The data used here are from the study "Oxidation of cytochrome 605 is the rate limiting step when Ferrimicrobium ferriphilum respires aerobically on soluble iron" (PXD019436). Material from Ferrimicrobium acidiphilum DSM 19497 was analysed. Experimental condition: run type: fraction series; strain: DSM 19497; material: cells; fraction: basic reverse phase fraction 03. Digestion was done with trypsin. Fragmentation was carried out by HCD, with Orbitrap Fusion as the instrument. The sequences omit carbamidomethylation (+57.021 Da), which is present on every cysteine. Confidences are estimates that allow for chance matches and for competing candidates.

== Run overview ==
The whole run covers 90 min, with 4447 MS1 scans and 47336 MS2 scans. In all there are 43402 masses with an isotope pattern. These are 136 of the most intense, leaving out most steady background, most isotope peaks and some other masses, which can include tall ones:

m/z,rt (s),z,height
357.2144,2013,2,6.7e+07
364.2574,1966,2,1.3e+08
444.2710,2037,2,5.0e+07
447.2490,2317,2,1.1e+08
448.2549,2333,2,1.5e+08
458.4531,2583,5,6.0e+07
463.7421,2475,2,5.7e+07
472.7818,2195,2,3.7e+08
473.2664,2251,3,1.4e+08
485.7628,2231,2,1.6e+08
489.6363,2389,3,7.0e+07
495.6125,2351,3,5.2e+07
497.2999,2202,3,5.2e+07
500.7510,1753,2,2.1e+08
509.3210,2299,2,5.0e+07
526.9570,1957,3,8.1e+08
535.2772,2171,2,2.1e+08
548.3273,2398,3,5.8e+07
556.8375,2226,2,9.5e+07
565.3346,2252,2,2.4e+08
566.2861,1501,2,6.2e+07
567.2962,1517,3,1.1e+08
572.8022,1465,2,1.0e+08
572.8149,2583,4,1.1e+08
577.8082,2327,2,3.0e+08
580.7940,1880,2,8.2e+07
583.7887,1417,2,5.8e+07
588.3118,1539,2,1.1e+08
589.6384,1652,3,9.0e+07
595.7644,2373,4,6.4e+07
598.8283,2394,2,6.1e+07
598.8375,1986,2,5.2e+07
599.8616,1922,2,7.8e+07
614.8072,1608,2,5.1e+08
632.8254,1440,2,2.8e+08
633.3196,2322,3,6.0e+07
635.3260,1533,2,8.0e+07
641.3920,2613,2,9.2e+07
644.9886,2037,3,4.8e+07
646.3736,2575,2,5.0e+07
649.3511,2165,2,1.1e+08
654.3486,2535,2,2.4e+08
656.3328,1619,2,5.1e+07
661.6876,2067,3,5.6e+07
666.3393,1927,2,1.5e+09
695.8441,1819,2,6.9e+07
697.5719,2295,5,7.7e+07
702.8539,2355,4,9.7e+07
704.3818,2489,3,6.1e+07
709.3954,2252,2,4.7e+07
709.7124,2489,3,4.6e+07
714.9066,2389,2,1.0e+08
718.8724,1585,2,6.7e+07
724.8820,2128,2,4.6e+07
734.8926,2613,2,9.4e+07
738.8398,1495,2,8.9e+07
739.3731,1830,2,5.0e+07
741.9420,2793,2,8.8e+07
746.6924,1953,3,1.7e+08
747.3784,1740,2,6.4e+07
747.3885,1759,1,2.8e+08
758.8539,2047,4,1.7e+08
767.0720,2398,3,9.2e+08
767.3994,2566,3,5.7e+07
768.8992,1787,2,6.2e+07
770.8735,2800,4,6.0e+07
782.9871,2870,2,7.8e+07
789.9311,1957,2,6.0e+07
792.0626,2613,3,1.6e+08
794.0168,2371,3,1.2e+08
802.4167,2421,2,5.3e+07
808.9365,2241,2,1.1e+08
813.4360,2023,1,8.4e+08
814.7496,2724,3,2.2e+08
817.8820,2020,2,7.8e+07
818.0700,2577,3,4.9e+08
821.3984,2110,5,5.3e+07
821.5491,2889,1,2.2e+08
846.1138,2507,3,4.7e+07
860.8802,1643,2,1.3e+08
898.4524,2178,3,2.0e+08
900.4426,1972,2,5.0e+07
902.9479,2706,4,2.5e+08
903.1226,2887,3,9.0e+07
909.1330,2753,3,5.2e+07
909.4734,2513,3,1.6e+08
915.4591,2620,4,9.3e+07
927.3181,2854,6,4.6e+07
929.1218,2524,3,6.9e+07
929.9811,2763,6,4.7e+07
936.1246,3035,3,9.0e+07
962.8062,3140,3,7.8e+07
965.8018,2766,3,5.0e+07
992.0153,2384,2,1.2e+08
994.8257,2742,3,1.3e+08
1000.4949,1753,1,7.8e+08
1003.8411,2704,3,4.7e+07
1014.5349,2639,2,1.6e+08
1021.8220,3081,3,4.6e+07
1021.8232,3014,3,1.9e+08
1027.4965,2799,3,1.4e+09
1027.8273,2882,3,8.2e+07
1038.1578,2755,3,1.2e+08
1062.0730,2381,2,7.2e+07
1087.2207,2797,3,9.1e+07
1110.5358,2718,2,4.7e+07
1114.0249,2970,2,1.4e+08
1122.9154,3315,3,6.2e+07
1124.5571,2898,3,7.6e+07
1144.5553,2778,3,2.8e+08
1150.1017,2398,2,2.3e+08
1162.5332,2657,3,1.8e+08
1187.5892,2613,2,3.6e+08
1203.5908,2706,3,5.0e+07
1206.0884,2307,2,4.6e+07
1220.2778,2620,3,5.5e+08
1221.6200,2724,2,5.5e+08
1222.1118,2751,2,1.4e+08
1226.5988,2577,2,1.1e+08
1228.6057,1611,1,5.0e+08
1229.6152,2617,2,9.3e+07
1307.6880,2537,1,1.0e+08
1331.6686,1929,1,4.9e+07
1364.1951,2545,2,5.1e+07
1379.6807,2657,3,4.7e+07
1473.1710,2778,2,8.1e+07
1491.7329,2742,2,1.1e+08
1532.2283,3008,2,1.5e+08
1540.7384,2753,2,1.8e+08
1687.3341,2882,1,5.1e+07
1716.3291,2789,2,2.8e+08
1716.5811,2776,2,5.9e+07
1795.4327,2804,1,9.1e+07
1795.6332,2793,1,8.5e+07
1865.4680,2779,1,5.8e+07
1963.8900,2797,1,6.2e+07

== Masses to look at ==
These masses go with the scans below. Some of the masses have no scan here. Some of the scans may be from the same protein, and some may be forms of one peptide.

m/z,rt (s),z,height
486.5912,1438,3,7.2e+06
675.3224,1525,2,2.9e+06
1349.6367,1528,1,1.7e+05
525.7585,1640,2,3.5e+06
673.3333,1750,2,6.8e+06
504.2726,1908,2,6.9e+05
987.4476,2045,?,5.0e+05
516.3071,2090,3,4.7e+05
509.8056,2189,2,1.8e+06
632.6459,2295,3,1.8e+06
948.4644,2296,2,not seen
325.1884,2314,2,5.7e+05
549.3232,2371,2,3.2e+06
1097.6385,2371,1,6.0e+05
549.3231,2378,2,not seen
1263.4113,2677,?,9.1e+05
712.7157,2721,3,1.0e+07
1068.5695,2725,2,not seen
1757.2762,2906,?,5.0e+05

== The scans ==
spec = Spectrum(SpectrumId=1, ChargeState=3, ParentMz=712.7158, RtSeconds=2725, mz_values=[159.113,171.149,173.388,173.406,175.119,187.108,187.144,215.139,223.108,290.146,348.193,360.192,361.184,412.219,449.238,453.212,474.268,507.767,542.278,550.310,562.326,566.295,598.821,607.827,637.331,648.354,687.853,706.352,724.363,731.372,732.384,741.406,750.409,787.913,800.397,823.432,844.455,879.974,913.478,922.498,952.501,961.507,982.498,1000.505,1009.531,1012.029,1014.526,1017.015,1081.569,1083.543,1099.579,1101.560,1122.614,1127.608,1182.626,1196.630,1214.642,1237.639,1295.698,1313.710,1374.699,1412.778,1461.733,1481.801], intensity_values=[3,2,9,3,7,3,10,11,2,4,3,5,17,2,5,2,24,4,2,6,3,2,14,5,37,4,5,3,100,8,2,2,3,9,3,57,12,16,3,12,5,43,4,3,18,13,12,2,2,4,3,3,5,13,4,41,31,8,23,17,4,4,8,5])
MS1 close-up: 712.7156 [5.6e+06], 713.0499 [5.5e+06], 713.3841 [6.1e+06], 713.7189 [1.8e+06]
Labelled peaks:
mz,ion
175.12,y1
290.15,y2
361.18,y3
474.27,y4
637.33,y5
724.36,y6
823.43,y7
412.22,y7++
922.50,y8
1009.53,y9
1122.61,y10
1237.64,y11
1374.70,y12
687.85,y12++
1461.73,y13
731.37,y13++
787.91,y14++
844.46,y15++
879.97,y16++
961.51,y17++
1012.03,y18++
215.14,b2
449.24,b4
562.33,b5
1014.53,b9
507.77,b9++
1127.61,b10
1214.64,b11
607.83,b11++
1313.71,b12
1412.78,b13
750.41,b14++
706.35,y6-H2O
952.50,y17-H2O++
360.19,b3-H2O
1196.63,b11-H2O
598.82,b11-H2O++
1295.70,b12-H2O
648.35,b12-H2O++
1481.80,b14-H2O
741.41,b14-H2O++
187.14,a2
159.11,internal SV-CO
187.11,internal SV
348.19,internal YAL
453.21,internal ISHD
Best candidate: LTYALISHDLSVVSYLADR (confidence 0.99)
Protein: Glutathione import ATP-binding protein GsiA (gsiA1, A0A0D8FYT6)

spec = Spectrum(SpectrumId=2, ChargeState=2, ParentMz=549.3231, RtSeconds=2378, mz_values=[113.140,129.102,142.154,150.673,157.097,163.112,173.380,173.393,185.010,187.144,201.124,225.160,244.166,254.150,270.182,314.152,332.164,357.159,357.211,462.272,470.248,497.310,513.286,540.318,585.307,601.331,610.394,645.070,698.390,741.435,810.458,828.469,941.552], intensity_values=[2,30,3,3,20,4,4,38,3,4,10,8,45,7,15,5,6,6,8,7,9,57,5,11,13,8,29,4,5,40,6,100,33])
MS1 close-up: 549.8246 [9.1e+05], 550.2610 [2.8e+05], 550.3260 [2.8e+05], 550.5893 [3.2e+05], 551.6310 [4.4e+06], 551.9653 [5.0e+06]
Labelled peaks:
mz,ion
244.17,y2
497.31,y5
610.39,y6
741.44,y7
828.47,y8
941.55,y9
157.10,b2
270.18,b3
357.21,b4
601.33,b6
698.39,b7
810.46,y8-H2O
462.27,y9-H2O++
470.25,b5-H2O
129.10,a2
540.32,prec-H2O++
201.12,internal LS
254.15,internal PGV
314.15,internal LSM-H2O
332.16,internal LSM
Best candidate: GVLSMLPGVPK (confidence 0.99)
Protein: Signal recognition particle protein (ffh, A0A0D8FVN2)

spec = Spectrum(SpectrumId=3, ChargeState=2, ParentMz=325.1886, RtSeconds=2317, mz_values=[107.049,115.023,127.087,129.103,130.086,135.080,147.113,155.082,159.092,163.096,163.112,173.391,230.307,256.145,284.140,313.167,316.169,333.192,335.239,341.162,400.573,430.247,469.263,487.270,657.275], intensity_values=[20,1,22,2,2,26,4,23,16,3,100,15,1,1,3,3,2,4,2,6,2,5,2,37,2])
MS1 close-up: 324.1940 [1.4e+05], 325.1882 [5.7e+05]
Labelled peaks: none
Best candidate: unknown

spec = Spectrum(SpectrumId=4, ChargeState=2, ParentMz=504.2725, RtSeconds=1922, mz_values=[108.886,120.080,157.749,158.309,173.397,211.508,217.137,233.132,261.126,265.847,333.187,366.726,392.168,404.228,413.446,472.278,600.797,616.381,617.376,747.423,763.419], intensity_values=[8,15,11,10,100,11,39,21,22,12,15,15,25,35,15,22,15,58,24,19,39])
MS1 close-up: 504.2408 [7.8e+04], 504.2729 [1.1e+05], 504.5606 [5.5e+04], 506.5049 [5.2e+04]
Labelled peaks:
mz,ion
333.19,y3
404.23,y4
616.38,y6
747.42,y7
261.13,b2
392.17,b3
233.13,a2
472.28,prec-CH4SO++
Best candidate: M(ox)LMLVATGR (confidence 0.85); alternatively MLM(ox)LVATGR (confidence 0.10)
Protein: DUF962 domain-containing protein (FEAC_11870, A0A0D8FVB2)

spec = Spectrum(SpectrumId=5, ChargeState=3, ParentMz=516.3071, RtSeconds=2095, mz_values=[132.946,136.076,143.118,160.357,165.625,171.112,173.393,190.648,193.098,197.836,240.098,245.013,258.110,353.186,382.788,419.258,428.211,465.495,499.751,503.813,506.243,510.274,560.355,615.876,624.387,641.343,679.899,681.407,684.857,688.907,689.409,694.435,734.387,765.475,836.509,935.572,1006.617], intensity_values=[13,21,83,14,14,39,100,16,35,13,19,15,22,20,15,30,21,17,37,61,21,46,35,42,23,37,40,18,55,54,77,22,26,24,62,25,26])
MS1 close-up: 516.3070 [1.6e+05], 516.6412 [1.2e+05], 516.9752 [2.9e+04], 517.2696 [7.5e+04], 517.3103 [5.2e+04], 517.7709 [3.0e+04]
Labelled peaks:
mz,ion
694.44,y6
765.48,y7
836.51,y8
935.57,y9
1006.62,y10
503.81,y10++
560.36,y11++
624.39,y12++
688.91,y13++
171.11,b2
428.21,b4
615.88,y12-NH3++
679.90,y13-H2O++
143.12,a2
240.10,internal EQ-H2O
258.11,internal EQ
689.41,y13++ isotope
Best candidate: AVEQIAVAAHLGVIR (confidence 0.99)
Protein: Methionine aminopeptidase (map, A0A0D8FXP9)

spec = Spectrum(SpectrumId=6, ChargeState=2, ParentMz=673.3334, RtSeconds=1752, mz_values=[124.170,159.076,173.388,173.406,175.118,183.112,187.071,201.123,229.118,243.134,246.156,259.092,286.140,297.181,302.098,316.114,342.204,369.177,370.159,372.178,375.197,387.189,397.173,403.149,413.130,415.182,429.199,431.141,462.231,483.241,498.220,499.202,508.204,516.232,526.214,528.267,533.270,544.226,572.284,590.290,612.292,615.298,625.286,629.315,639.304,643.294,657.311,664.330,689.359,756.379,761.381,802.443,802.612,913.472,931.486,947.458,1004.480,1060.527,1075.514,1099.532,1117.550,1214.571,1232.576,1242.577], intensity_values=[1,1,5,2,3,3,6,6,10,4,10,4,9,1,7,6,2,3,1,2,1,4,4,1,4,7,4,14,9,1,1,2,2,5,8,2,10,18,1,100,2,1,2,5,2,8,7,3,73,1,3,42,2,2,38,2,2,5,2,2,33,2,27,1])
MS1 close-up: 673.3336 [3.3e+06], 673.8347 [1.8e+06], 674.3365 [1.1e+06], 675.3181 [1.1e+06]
Labelled peaks:
mz,ion
175.12,y1
246.16,y2
375.20,y3
462.23,y4
533.27,y5
590.29,y6
689.36,y7
802.44,y8
931.49,y9
1060.53,y10
1117.55,y11
1232.58,y12
229.12,b2
286.14,b3
415.18,b4
544.23,b5
657.31,b6
756.38,b7
572.28,y6-H2O
913.47,y9-H2O
1099.53,y11-H2O
1214.57,y12-H2O
397.17,b4-H2O
526.21,b5-H2O
639.30,b6-H2O
201.12,a2
387.19,a4
516.23,a5
629.32,a6
664.33,prec-H2O++
159.08,internal AS
187.07,internal GE
243.13,internal EL
259.09,internal EE
302.10,internal DGE
316.11,internal GEE
342.20,internal ELV
372.18,internal EEL
429.20,internal GEEL
431.14,internal DGEE
Best candidate: IDGEELVGASEAR (confidence 0.99)
Protein: Glutathione import ATP-binding protein GsiA (gsiA1, A0A0D8FYT6)

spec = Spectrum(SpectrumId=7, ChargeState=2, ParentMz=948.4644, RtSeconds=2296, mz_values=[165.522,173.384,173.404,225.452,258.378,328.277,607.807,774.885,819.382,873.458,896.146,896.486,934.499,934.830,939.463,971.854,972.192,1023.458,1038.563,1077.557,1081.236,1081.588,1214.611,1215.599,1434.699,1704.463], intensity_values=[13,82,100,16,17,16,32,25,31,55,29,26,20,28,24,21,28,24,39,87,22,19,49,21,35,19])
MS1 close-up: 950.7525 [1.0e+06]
Labelled peaks:
mz,ion
873.46,y8
1077.56,y10
1214.61,y11
607.81,y11++
1434.70,y13
819.38,b7
1023.46,b9
939.46,prec-H2O++
Best candidate: SNFLGYHGFPAVICASR (confidence 0.90)
Protein: Methionine aminopeptidase (map, A0A0D8FXP9)

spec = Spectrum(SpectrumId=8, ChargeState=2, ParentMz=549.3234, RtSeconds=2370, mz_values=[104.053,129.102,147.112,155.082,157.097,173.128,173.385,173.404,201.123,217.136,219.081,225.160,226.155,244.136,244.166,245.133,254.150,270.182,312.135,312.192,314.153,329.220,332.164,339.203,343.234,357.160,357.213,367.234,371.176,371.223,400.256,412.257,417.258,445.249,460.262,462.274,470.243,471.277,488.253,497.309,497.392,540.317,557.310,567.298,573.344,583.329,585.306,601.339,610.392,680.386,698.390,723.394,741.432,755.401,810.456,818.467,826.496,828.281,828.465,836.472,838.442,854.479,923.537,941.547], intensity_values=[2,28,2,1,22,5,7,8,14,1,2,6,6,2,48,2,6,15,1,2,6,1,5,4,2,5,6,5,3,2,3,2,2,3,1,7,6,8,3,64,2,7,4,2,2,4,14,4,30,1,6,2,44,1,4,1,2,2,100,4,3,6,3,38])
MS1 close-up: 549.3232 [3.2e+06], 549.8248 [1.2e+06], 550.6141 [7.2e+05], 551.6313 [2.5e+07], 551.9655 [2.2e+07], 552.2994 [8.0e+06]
Same precursor as scan 2 and at about the same time. The peaks in common include scan 2's b6, b7, y2, y5, y6, y7, y8 and y9.
Labelled peaks:
mz,ion
147.11,y1
244.17,y2
343.23,y3
400.26,y4
497.31,y5
610.39,y6
741.43,y7
371.22,y7++
828.47,y8
941.55,y9
471.28,y9++
157.10,b2
270.18,b3
357.21,b4
488.25,b5
601.34,b6
698.39,b7
854.48,b9
226.16,y2-H2O
810.46,y8-H2O
923.54,y9-H2O
462.27,y9-H2O++
339.20,b4-H2O
470.24,b5-H2O
583.33,b6-H2O
680.39,b7-H2O
836.47,b9-H2O
129.10,a2
329.22,a4
460.26,a5
573.34,a6
540.32,prec-H2O++
155.08,internal PG
173.13,internal LS-CO
201.12,internal LS
217.14,internal ML-CO
219.08,internal SM
245.13,internal ML
254.15,internal PGV
314.15,internal LSM-H2O
332.16,internal LSM
367.23,internal LPGV
445.25,internal LSML
104.05,imm M
Best candidate: GVLSMLPGVPK (confidence 0.99)
Protein: Signal recognition particle protein (ffh, A0A0D8FVN2)

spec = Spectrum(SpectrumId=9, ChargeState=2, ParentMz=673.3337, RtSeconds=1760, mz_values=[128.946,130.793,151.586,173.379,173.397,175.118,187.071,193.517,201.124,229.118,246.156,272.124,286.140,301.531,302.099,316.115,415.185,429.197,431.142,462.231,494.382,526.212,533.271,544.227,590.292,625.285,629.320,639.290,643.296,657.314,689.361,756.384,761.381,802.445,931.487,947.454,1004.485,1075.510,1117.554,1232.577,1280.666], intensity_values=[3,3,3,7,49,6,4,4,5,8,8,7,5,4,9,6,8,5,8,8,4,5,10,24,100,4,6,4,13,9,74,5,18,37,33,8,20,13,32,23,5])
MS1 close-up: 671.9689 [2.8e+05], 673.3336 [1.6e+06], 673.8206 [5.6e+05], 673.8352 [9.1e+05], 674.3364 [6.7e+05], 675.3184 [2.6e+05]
Same precursor as scan 6 and at about the same time. Shared peaks include scan 6's y4, y5, y6, y7, y8, y9, y11 and y12.
Labelled peaks:
mz,ion
175.12,y1
246.16,y2
462.23,y4
533.27,y5
590.29,y6
689.36,y7
802.45,y8
931.49,y9
1117.55,y11
1232.58,y12
229.12,b2
286.14,b3
415.19,b4
544.23,b5
657.31,b6
756.38,b7
526.21,b5-H2O
201.12,a2
629.32,a6
187.07,internal GE
302.10,internal DGE
316.12,internal GEE
429.20,internal GEEL
431.14,internal DGEE
Best candidate: IDGEELVGASEAR (confidence 0.99)
Protein: Glutathione import ATP-binding protein GsiA (gsiA1, A0A0D8FYT6)

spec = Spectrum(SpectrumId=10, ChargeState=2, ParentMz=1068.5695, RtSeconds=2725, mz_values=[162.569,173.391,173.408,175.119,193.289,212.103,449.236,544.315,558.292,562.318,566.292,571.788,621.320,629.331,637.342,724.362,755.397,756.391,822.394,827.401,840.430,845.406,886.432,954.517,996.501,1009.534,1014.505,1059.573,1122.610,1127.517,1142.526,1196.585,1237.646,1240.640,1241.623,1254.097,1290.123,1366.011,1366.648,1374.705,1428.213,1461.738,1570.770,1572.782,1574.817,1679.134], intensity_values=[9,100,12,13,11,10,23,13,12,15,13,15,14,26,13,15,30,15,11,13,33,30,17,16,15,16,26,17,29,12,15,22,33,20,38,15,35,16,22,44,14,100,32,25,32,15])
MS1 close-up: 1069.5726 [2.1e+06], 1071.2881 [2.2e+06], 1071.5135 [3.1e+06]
The same neutral mass as scan 1, in a different charge state and at about the same time. The peaks in common include that scan's b5, y1, y6, y9, y10, y11, y12 and y13.
Labelled peaks:
mz,ion
175.12,y1
724.36,y6
1009.53,y9
1122.61,y10
1237.65,y11
1374.71,y12
1461.74,y13
1574.82,y14
449.24,b4
562.32,b5
544.32,b5-H2O
1059.57,prec-H2O++
Best candidate: LTYALISHDLSVVSYLADR (confidence 0.99)
Protein: Glutathione import ATP-binding protein GsiA (gsiA1, A0A0D8FYT6)

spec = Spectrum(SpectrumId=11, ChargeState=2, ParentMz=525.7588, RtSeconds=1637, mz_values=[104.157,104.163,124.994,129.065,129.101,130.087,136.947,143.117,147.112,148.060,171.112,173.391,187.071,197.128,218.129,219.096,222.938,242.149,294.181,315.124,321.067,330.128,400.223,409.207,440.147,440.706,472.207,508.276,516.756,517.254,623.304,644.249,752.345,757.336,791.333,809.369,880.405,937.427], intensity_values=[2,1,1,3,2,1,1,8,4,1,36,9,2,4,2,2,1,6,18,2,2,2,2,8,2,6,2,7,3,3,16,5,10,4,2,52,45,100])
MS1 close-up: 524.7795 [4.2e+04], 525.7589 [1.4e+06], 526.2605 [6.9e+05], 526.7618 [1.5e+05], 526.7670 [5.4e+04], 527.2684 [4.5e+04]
Labelled peaks:
mz,ion
147.11,y1
294.18,y2
409.21,y3
508.28,y4
623.30,y5
752.35,y6
809.37,y7
880.41,y8
440.71,y8++
937.43,y9
171.11,b2
242.15,b3
757.34,b8
129.10,y1-H2O
130.09,y1-NH3
143.12,a2
516.76,prec-H2O++
129.07,internal GA
187.07,internal GE
330.13,internal DVD
517.25,prec-H2O++ isotope
Best candidate: LGAGEDVDFK (confidence 0.99)
Protein: Type I restriction enzyme endonuclease subunit (hsdR, A0A0D8FU28)

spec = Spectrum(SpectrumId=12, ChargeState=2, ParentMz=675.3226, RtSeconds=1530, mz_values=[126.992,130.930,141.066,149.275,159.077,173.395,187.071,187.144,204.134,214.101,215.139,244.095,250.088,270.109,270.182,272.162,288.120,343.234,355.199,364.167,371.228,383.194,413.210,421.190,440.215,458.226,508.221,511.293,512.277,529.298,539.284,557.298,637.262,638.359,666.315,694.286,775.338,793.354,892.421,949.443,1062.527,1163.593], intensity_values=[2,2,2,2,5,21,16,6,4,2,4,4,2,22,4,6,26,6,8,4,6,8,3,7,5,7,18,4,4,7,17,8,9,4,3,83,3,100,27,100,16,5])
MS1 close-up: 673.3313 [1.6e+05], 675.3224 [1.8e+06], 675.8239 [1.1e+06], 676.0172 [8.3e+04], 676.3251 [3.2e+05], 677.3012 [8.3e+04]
Labelled peaks:
mz,ion
204.13,y2
364.17,y3
421.19,y4
508.22,y5
637.26,y6
694.29,y7
793.35,y8
892.42,y9
949.44,y10
1062.53,y11
187.07,b2
288.12,b3
458.23,b5
557.30,b6
775.34,y8-H2O
270.11,b3-H2O
383.19,b4-H2O
440.22,b5-H2O
539.28,b6-H2O
638.36,b7-H2O
159.08,a2
529.30,a6
666.32,prec-H2O++
187.14,internal TL-CO
215.14,internal TL
270.18,internal LGV
272.16,internal TLG
371.23,internal TLGV
Best candidate: GETLGVVGESGCGK (confidence 0.99)
Protein: Glutathione import ATP-binding protein GsiA (gsiA1, A0A0D8FYT6)

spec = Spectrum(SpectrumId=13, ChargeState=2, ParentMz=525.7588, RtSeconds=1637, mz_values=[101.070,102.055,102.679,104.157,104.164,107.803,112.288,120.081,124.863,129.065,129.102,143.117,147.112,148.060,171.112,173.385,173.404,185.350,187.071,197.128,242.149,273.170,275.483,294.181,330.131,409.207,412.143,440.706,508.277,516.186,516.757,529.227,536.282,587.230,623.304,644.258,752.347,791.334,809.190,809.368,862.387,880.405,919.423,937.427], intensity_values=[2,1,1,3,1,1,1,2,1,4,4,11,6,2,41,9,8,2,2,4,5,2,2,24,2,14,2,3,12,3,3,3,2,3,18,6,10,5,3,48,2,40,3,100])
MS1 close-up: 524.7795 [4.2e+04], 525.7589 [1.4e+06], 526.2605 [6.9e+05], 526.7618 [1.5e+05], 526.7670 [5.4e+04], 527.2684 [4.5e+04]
The same precursor as scan 11 and at about the same time. Recurring here: that scan's y3, y4, y5, y6, y7, y8, y8++ and y9.
Labelled peaks:
mz,ion
147.11,y1
294.18,y2
409.21,y3
508.28,y4
623.30,y5
752.35,y6
809.37,y7
880.41,y8
440.71,y8++
937.43,y9
171.11,b2
242.15,b3
129.10,y1-H2O
862.39,y8-H2O
919.42,y9-H2O
143.12,a2
516.76,prec-H2O++
101.07,internal GA-CO
129.07,internal GA
187.07,internal GE
330.13,internal DVD
102.06,imm E
120.08,imm F
Best candidate: LGAGEDVDFK (confidence 0.99)
Protein: Type I restriction enzyme endonuclease subunit (hsdR, A0A0D8FU28)

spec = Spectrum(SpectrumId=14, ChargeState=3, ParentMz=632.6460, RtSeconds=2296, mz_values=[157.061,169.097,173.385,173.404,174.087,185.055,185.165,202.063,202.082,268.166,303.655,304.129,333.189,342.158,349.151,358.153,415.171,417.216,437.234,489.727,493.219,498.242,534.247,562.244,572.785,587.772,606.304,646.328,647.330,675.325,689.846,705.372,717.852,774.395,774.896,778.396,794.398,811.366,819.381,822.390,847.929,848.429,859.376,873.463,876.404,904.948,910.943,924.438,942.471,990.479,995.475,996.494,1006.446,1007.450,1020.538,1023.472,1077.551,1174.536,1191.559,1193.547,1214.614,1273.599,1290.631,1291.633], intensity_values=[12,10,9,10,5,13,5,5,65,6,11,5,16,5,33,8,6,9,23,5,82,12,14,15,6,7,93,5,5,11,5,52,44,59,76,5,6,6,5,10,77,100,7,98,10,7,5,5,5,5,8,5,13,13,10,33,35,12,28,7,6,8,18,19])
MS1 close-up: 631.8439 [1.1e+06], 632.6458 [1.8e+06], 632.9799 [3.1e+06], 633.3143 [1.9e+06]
Same neutral mass as scan 7, at another charge and at about the same time. Shared peaks include that scan's b7, b9, y8, y10 and y11.
Labelled peaks:
mz,ion
333.19,y3
493.22,y4
606.30,y5
303.66,y5++
705.37,y6
873.46,y8
437.23,y8++
1020.54,y9
1077.55,y10
1214.61,y11
717.85,y13++
774.40,y14++
847.93,y15++
904.95,y16++
202.08,b2
349.15,b3
819.38,b7
876.40,b8
1023.47,b9
1191.56,b11
1290.63,b12
185.06,b2-NH3
859.38,b8-NH3
1006.45,b9-NH3
1174.54,b11-NH3
587.77,b11-NH3++
1273.60,b12-NH3
174.09,a2
995.48,a9
169.10,internal PA
268.17,internal PAV
342.16,internal HGF
358.15,internal GYH
415.17,internal GYHG
774.90,y14++ isotope
848.43,y15++ isotope
1007.45,b9-NH3 isotope
1291.63,b12 isotope
Best candidate: SNFLGYHGFPAVICASR (confidence 0.99)
Protein: Methionine aminopeptidase (map, A0A0D8FXP9)

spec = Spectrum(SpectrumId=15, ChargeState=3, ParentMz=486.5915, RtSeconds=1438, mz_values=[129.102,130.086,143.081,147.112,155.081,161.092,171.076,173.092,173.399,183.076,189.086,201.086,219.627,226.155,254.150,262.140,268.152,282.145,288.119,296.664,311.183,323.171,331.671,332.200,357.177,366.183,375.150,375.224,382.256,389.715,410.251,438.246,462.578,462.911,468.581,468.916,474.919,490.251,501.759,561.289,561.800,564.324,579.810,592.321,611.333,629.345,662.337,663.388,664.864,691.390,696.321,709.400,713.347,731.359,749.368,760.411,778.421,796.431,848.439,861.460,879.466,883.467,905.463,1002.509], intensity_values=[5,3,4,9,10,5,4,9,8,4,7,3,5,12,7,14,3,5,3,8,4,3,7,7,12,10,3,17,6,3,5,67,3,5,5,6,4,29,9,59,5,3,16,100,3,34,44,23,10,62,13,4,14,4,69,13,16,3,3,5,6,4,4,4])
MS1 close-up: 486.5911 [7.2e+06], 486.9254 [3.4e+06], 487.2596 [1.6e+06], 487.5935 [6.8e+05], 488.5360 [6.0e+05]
Labelled peaks:
mz,ion
147.11,y1
262.14,y2
375.22,y3
490.25,y4
561.29,y5
662.34,y6
331.67,y6++
749.37,y7
848.44,y8
905.46,y9
1002.51,y10
501.76,y10++
579.81,y11++
629.35,y12++
664.86,y13++
201.09,b2
709.40,b7
796.43,b8
129.10,y1-H2O
130.09,y1-NH3
731.36,y7-H2O
366.18,y7-H2O++
183.08,b2-H2O
282.15,b3-H2O
438.25,b4-H2O
219.63,b4-H2O++
268.15,b5-H2O++
592.32,b6-H2O
296.66,b6-H2O++
691.39,b7-H2O
778.42,b8-H2O
389.72,b8-H2O++
879.47,b9-H2O
173.09,a2
155.08,internal PG
161.09,internal ST-CO
171.08,internal ST-H2O
189.09,internal ST
254.15,internal PGV
288.12,internal TAD
311.18,internal RPG
375.15,internal STAD
410.25,internal VRPG
Best candidate: EAVRPGVSTADLDK (confidence 0.99)
Protein: Methionine aminopeptidase (map, A0A0D8FXP9)

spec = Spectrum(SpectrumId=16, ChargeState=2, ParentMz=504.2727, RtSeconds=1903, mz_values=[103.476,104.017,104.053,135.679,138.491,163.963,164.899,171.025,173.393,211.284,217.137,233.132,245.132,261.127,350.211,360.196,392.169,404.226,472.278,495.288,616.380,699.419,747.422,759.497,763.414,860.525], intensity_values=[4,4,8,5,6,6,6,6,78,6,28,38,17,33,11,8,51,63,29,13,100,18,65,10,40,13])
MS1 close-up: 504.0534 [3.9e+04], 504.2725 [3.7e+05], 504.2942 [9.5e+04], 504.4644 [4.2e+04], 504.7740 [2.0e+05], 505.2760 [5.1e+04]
Labelled peaks:
mz,ion
404.23,y4
616.38,y6
747.42,y7
261.13,b2
392.17,b3
233.13,a2
472.28,prec-CH4SO++
217.14,internal LM-CO
245.13,internal LM
104.05,imm M
Best candidate: M(ox)LMLVATGR (confidence 0.50); alternatively MLM(ox)LVATGR (confidence 0.40)
Protein: DUF962 domain-containing protein (FEAC_11870, A0A0D8FVB2)

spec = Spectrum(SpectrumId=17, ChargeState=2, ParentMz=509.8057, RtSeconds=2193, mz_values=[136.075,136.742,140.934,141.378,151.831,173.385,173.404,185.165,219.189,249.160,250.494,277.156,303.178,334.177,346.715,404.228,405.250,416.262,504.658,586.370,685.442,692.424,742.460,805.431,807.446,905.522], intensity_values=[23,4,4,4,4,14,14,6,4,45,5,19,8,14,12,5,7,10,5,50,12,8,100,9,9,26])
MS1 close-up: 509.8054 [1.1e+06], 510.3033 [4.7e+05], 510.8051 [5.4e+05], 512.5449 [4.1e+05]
Labelled peaks:
mz,ion
303.18,y3
416.26,y4
586.37,y6
685.44,y7
742.46,y8
905.52,y9
277.16,b2
334.18,b3
249.16,a2
136.08,imm Y
Best candidate: LYGVGLLGAR (confidence 0.99)
Protein: Hydrogenase-4 component B (hyfB3, A0A0D8FR97)

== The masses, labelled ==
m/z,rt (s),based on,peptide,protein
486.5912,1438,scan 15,EAVRPGVSTADLDK,map
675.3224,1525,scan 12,GETLGVVGESGCGK,gsiA1
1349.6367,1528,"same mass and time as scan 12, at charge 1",GETLGVVGESGCGK,gsiA1
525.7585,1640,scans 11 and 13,LGAGEDVDFK,hsdR
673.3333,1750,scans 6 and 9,IDGEELVGASEAR,gsiA1
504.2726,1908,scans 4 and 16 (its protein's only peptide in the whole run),M(ox)LMLVATGR (site uncertain),DUF962 domain-containing protein (A0A0D8FVB2) (rests on one peptide)
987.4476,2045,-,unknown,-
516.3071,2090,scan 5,AVEQIAVAAHLGVIR,map
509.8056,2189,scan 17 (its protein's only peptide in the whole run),LYGVGLLGAR,hyfB3 (rests on one peptide)
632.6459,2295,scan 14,SNFLGYHGFPAVICASR,map
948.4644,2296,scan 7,SNFLGYHGFPAVICASR,map
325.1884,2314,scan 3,unknown,-
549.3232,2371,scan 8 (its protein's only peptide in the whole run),GVLSMLPGVPK,ffh (rests on one peptide)
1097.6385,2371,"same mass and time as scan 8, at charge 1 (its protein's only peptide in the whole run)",GVLSMLPGVPK,ffh (rests on one peptide)
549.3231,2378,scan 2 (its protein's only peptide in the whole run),GVLSMLPGVPK,ffh (rests on one peptide)
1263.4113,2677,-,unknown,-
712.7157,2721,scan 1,LTYALISHDLSVVSYLADR,gsiA1
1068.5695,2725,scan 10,LTYALISHDLSVVSYLADR,gsiA1
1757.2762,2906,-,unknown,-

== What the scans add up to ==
- Scans 1, 6, 9, 10 and 12: 3 peptides of Glutathione import ATP-binding protein GsiA (gsiA1, A0A0D8FYT6). These scans cover residues 34-47, 71-83 and 546-564 of its 682 residues.
- Scans 5, 7, 14 and 15: 3 peptides of Methionine aminopeptidase (map, A0A0D8FXP9). These scans cover residues 27-40, 53-69 and 148-162 of its 251 residues.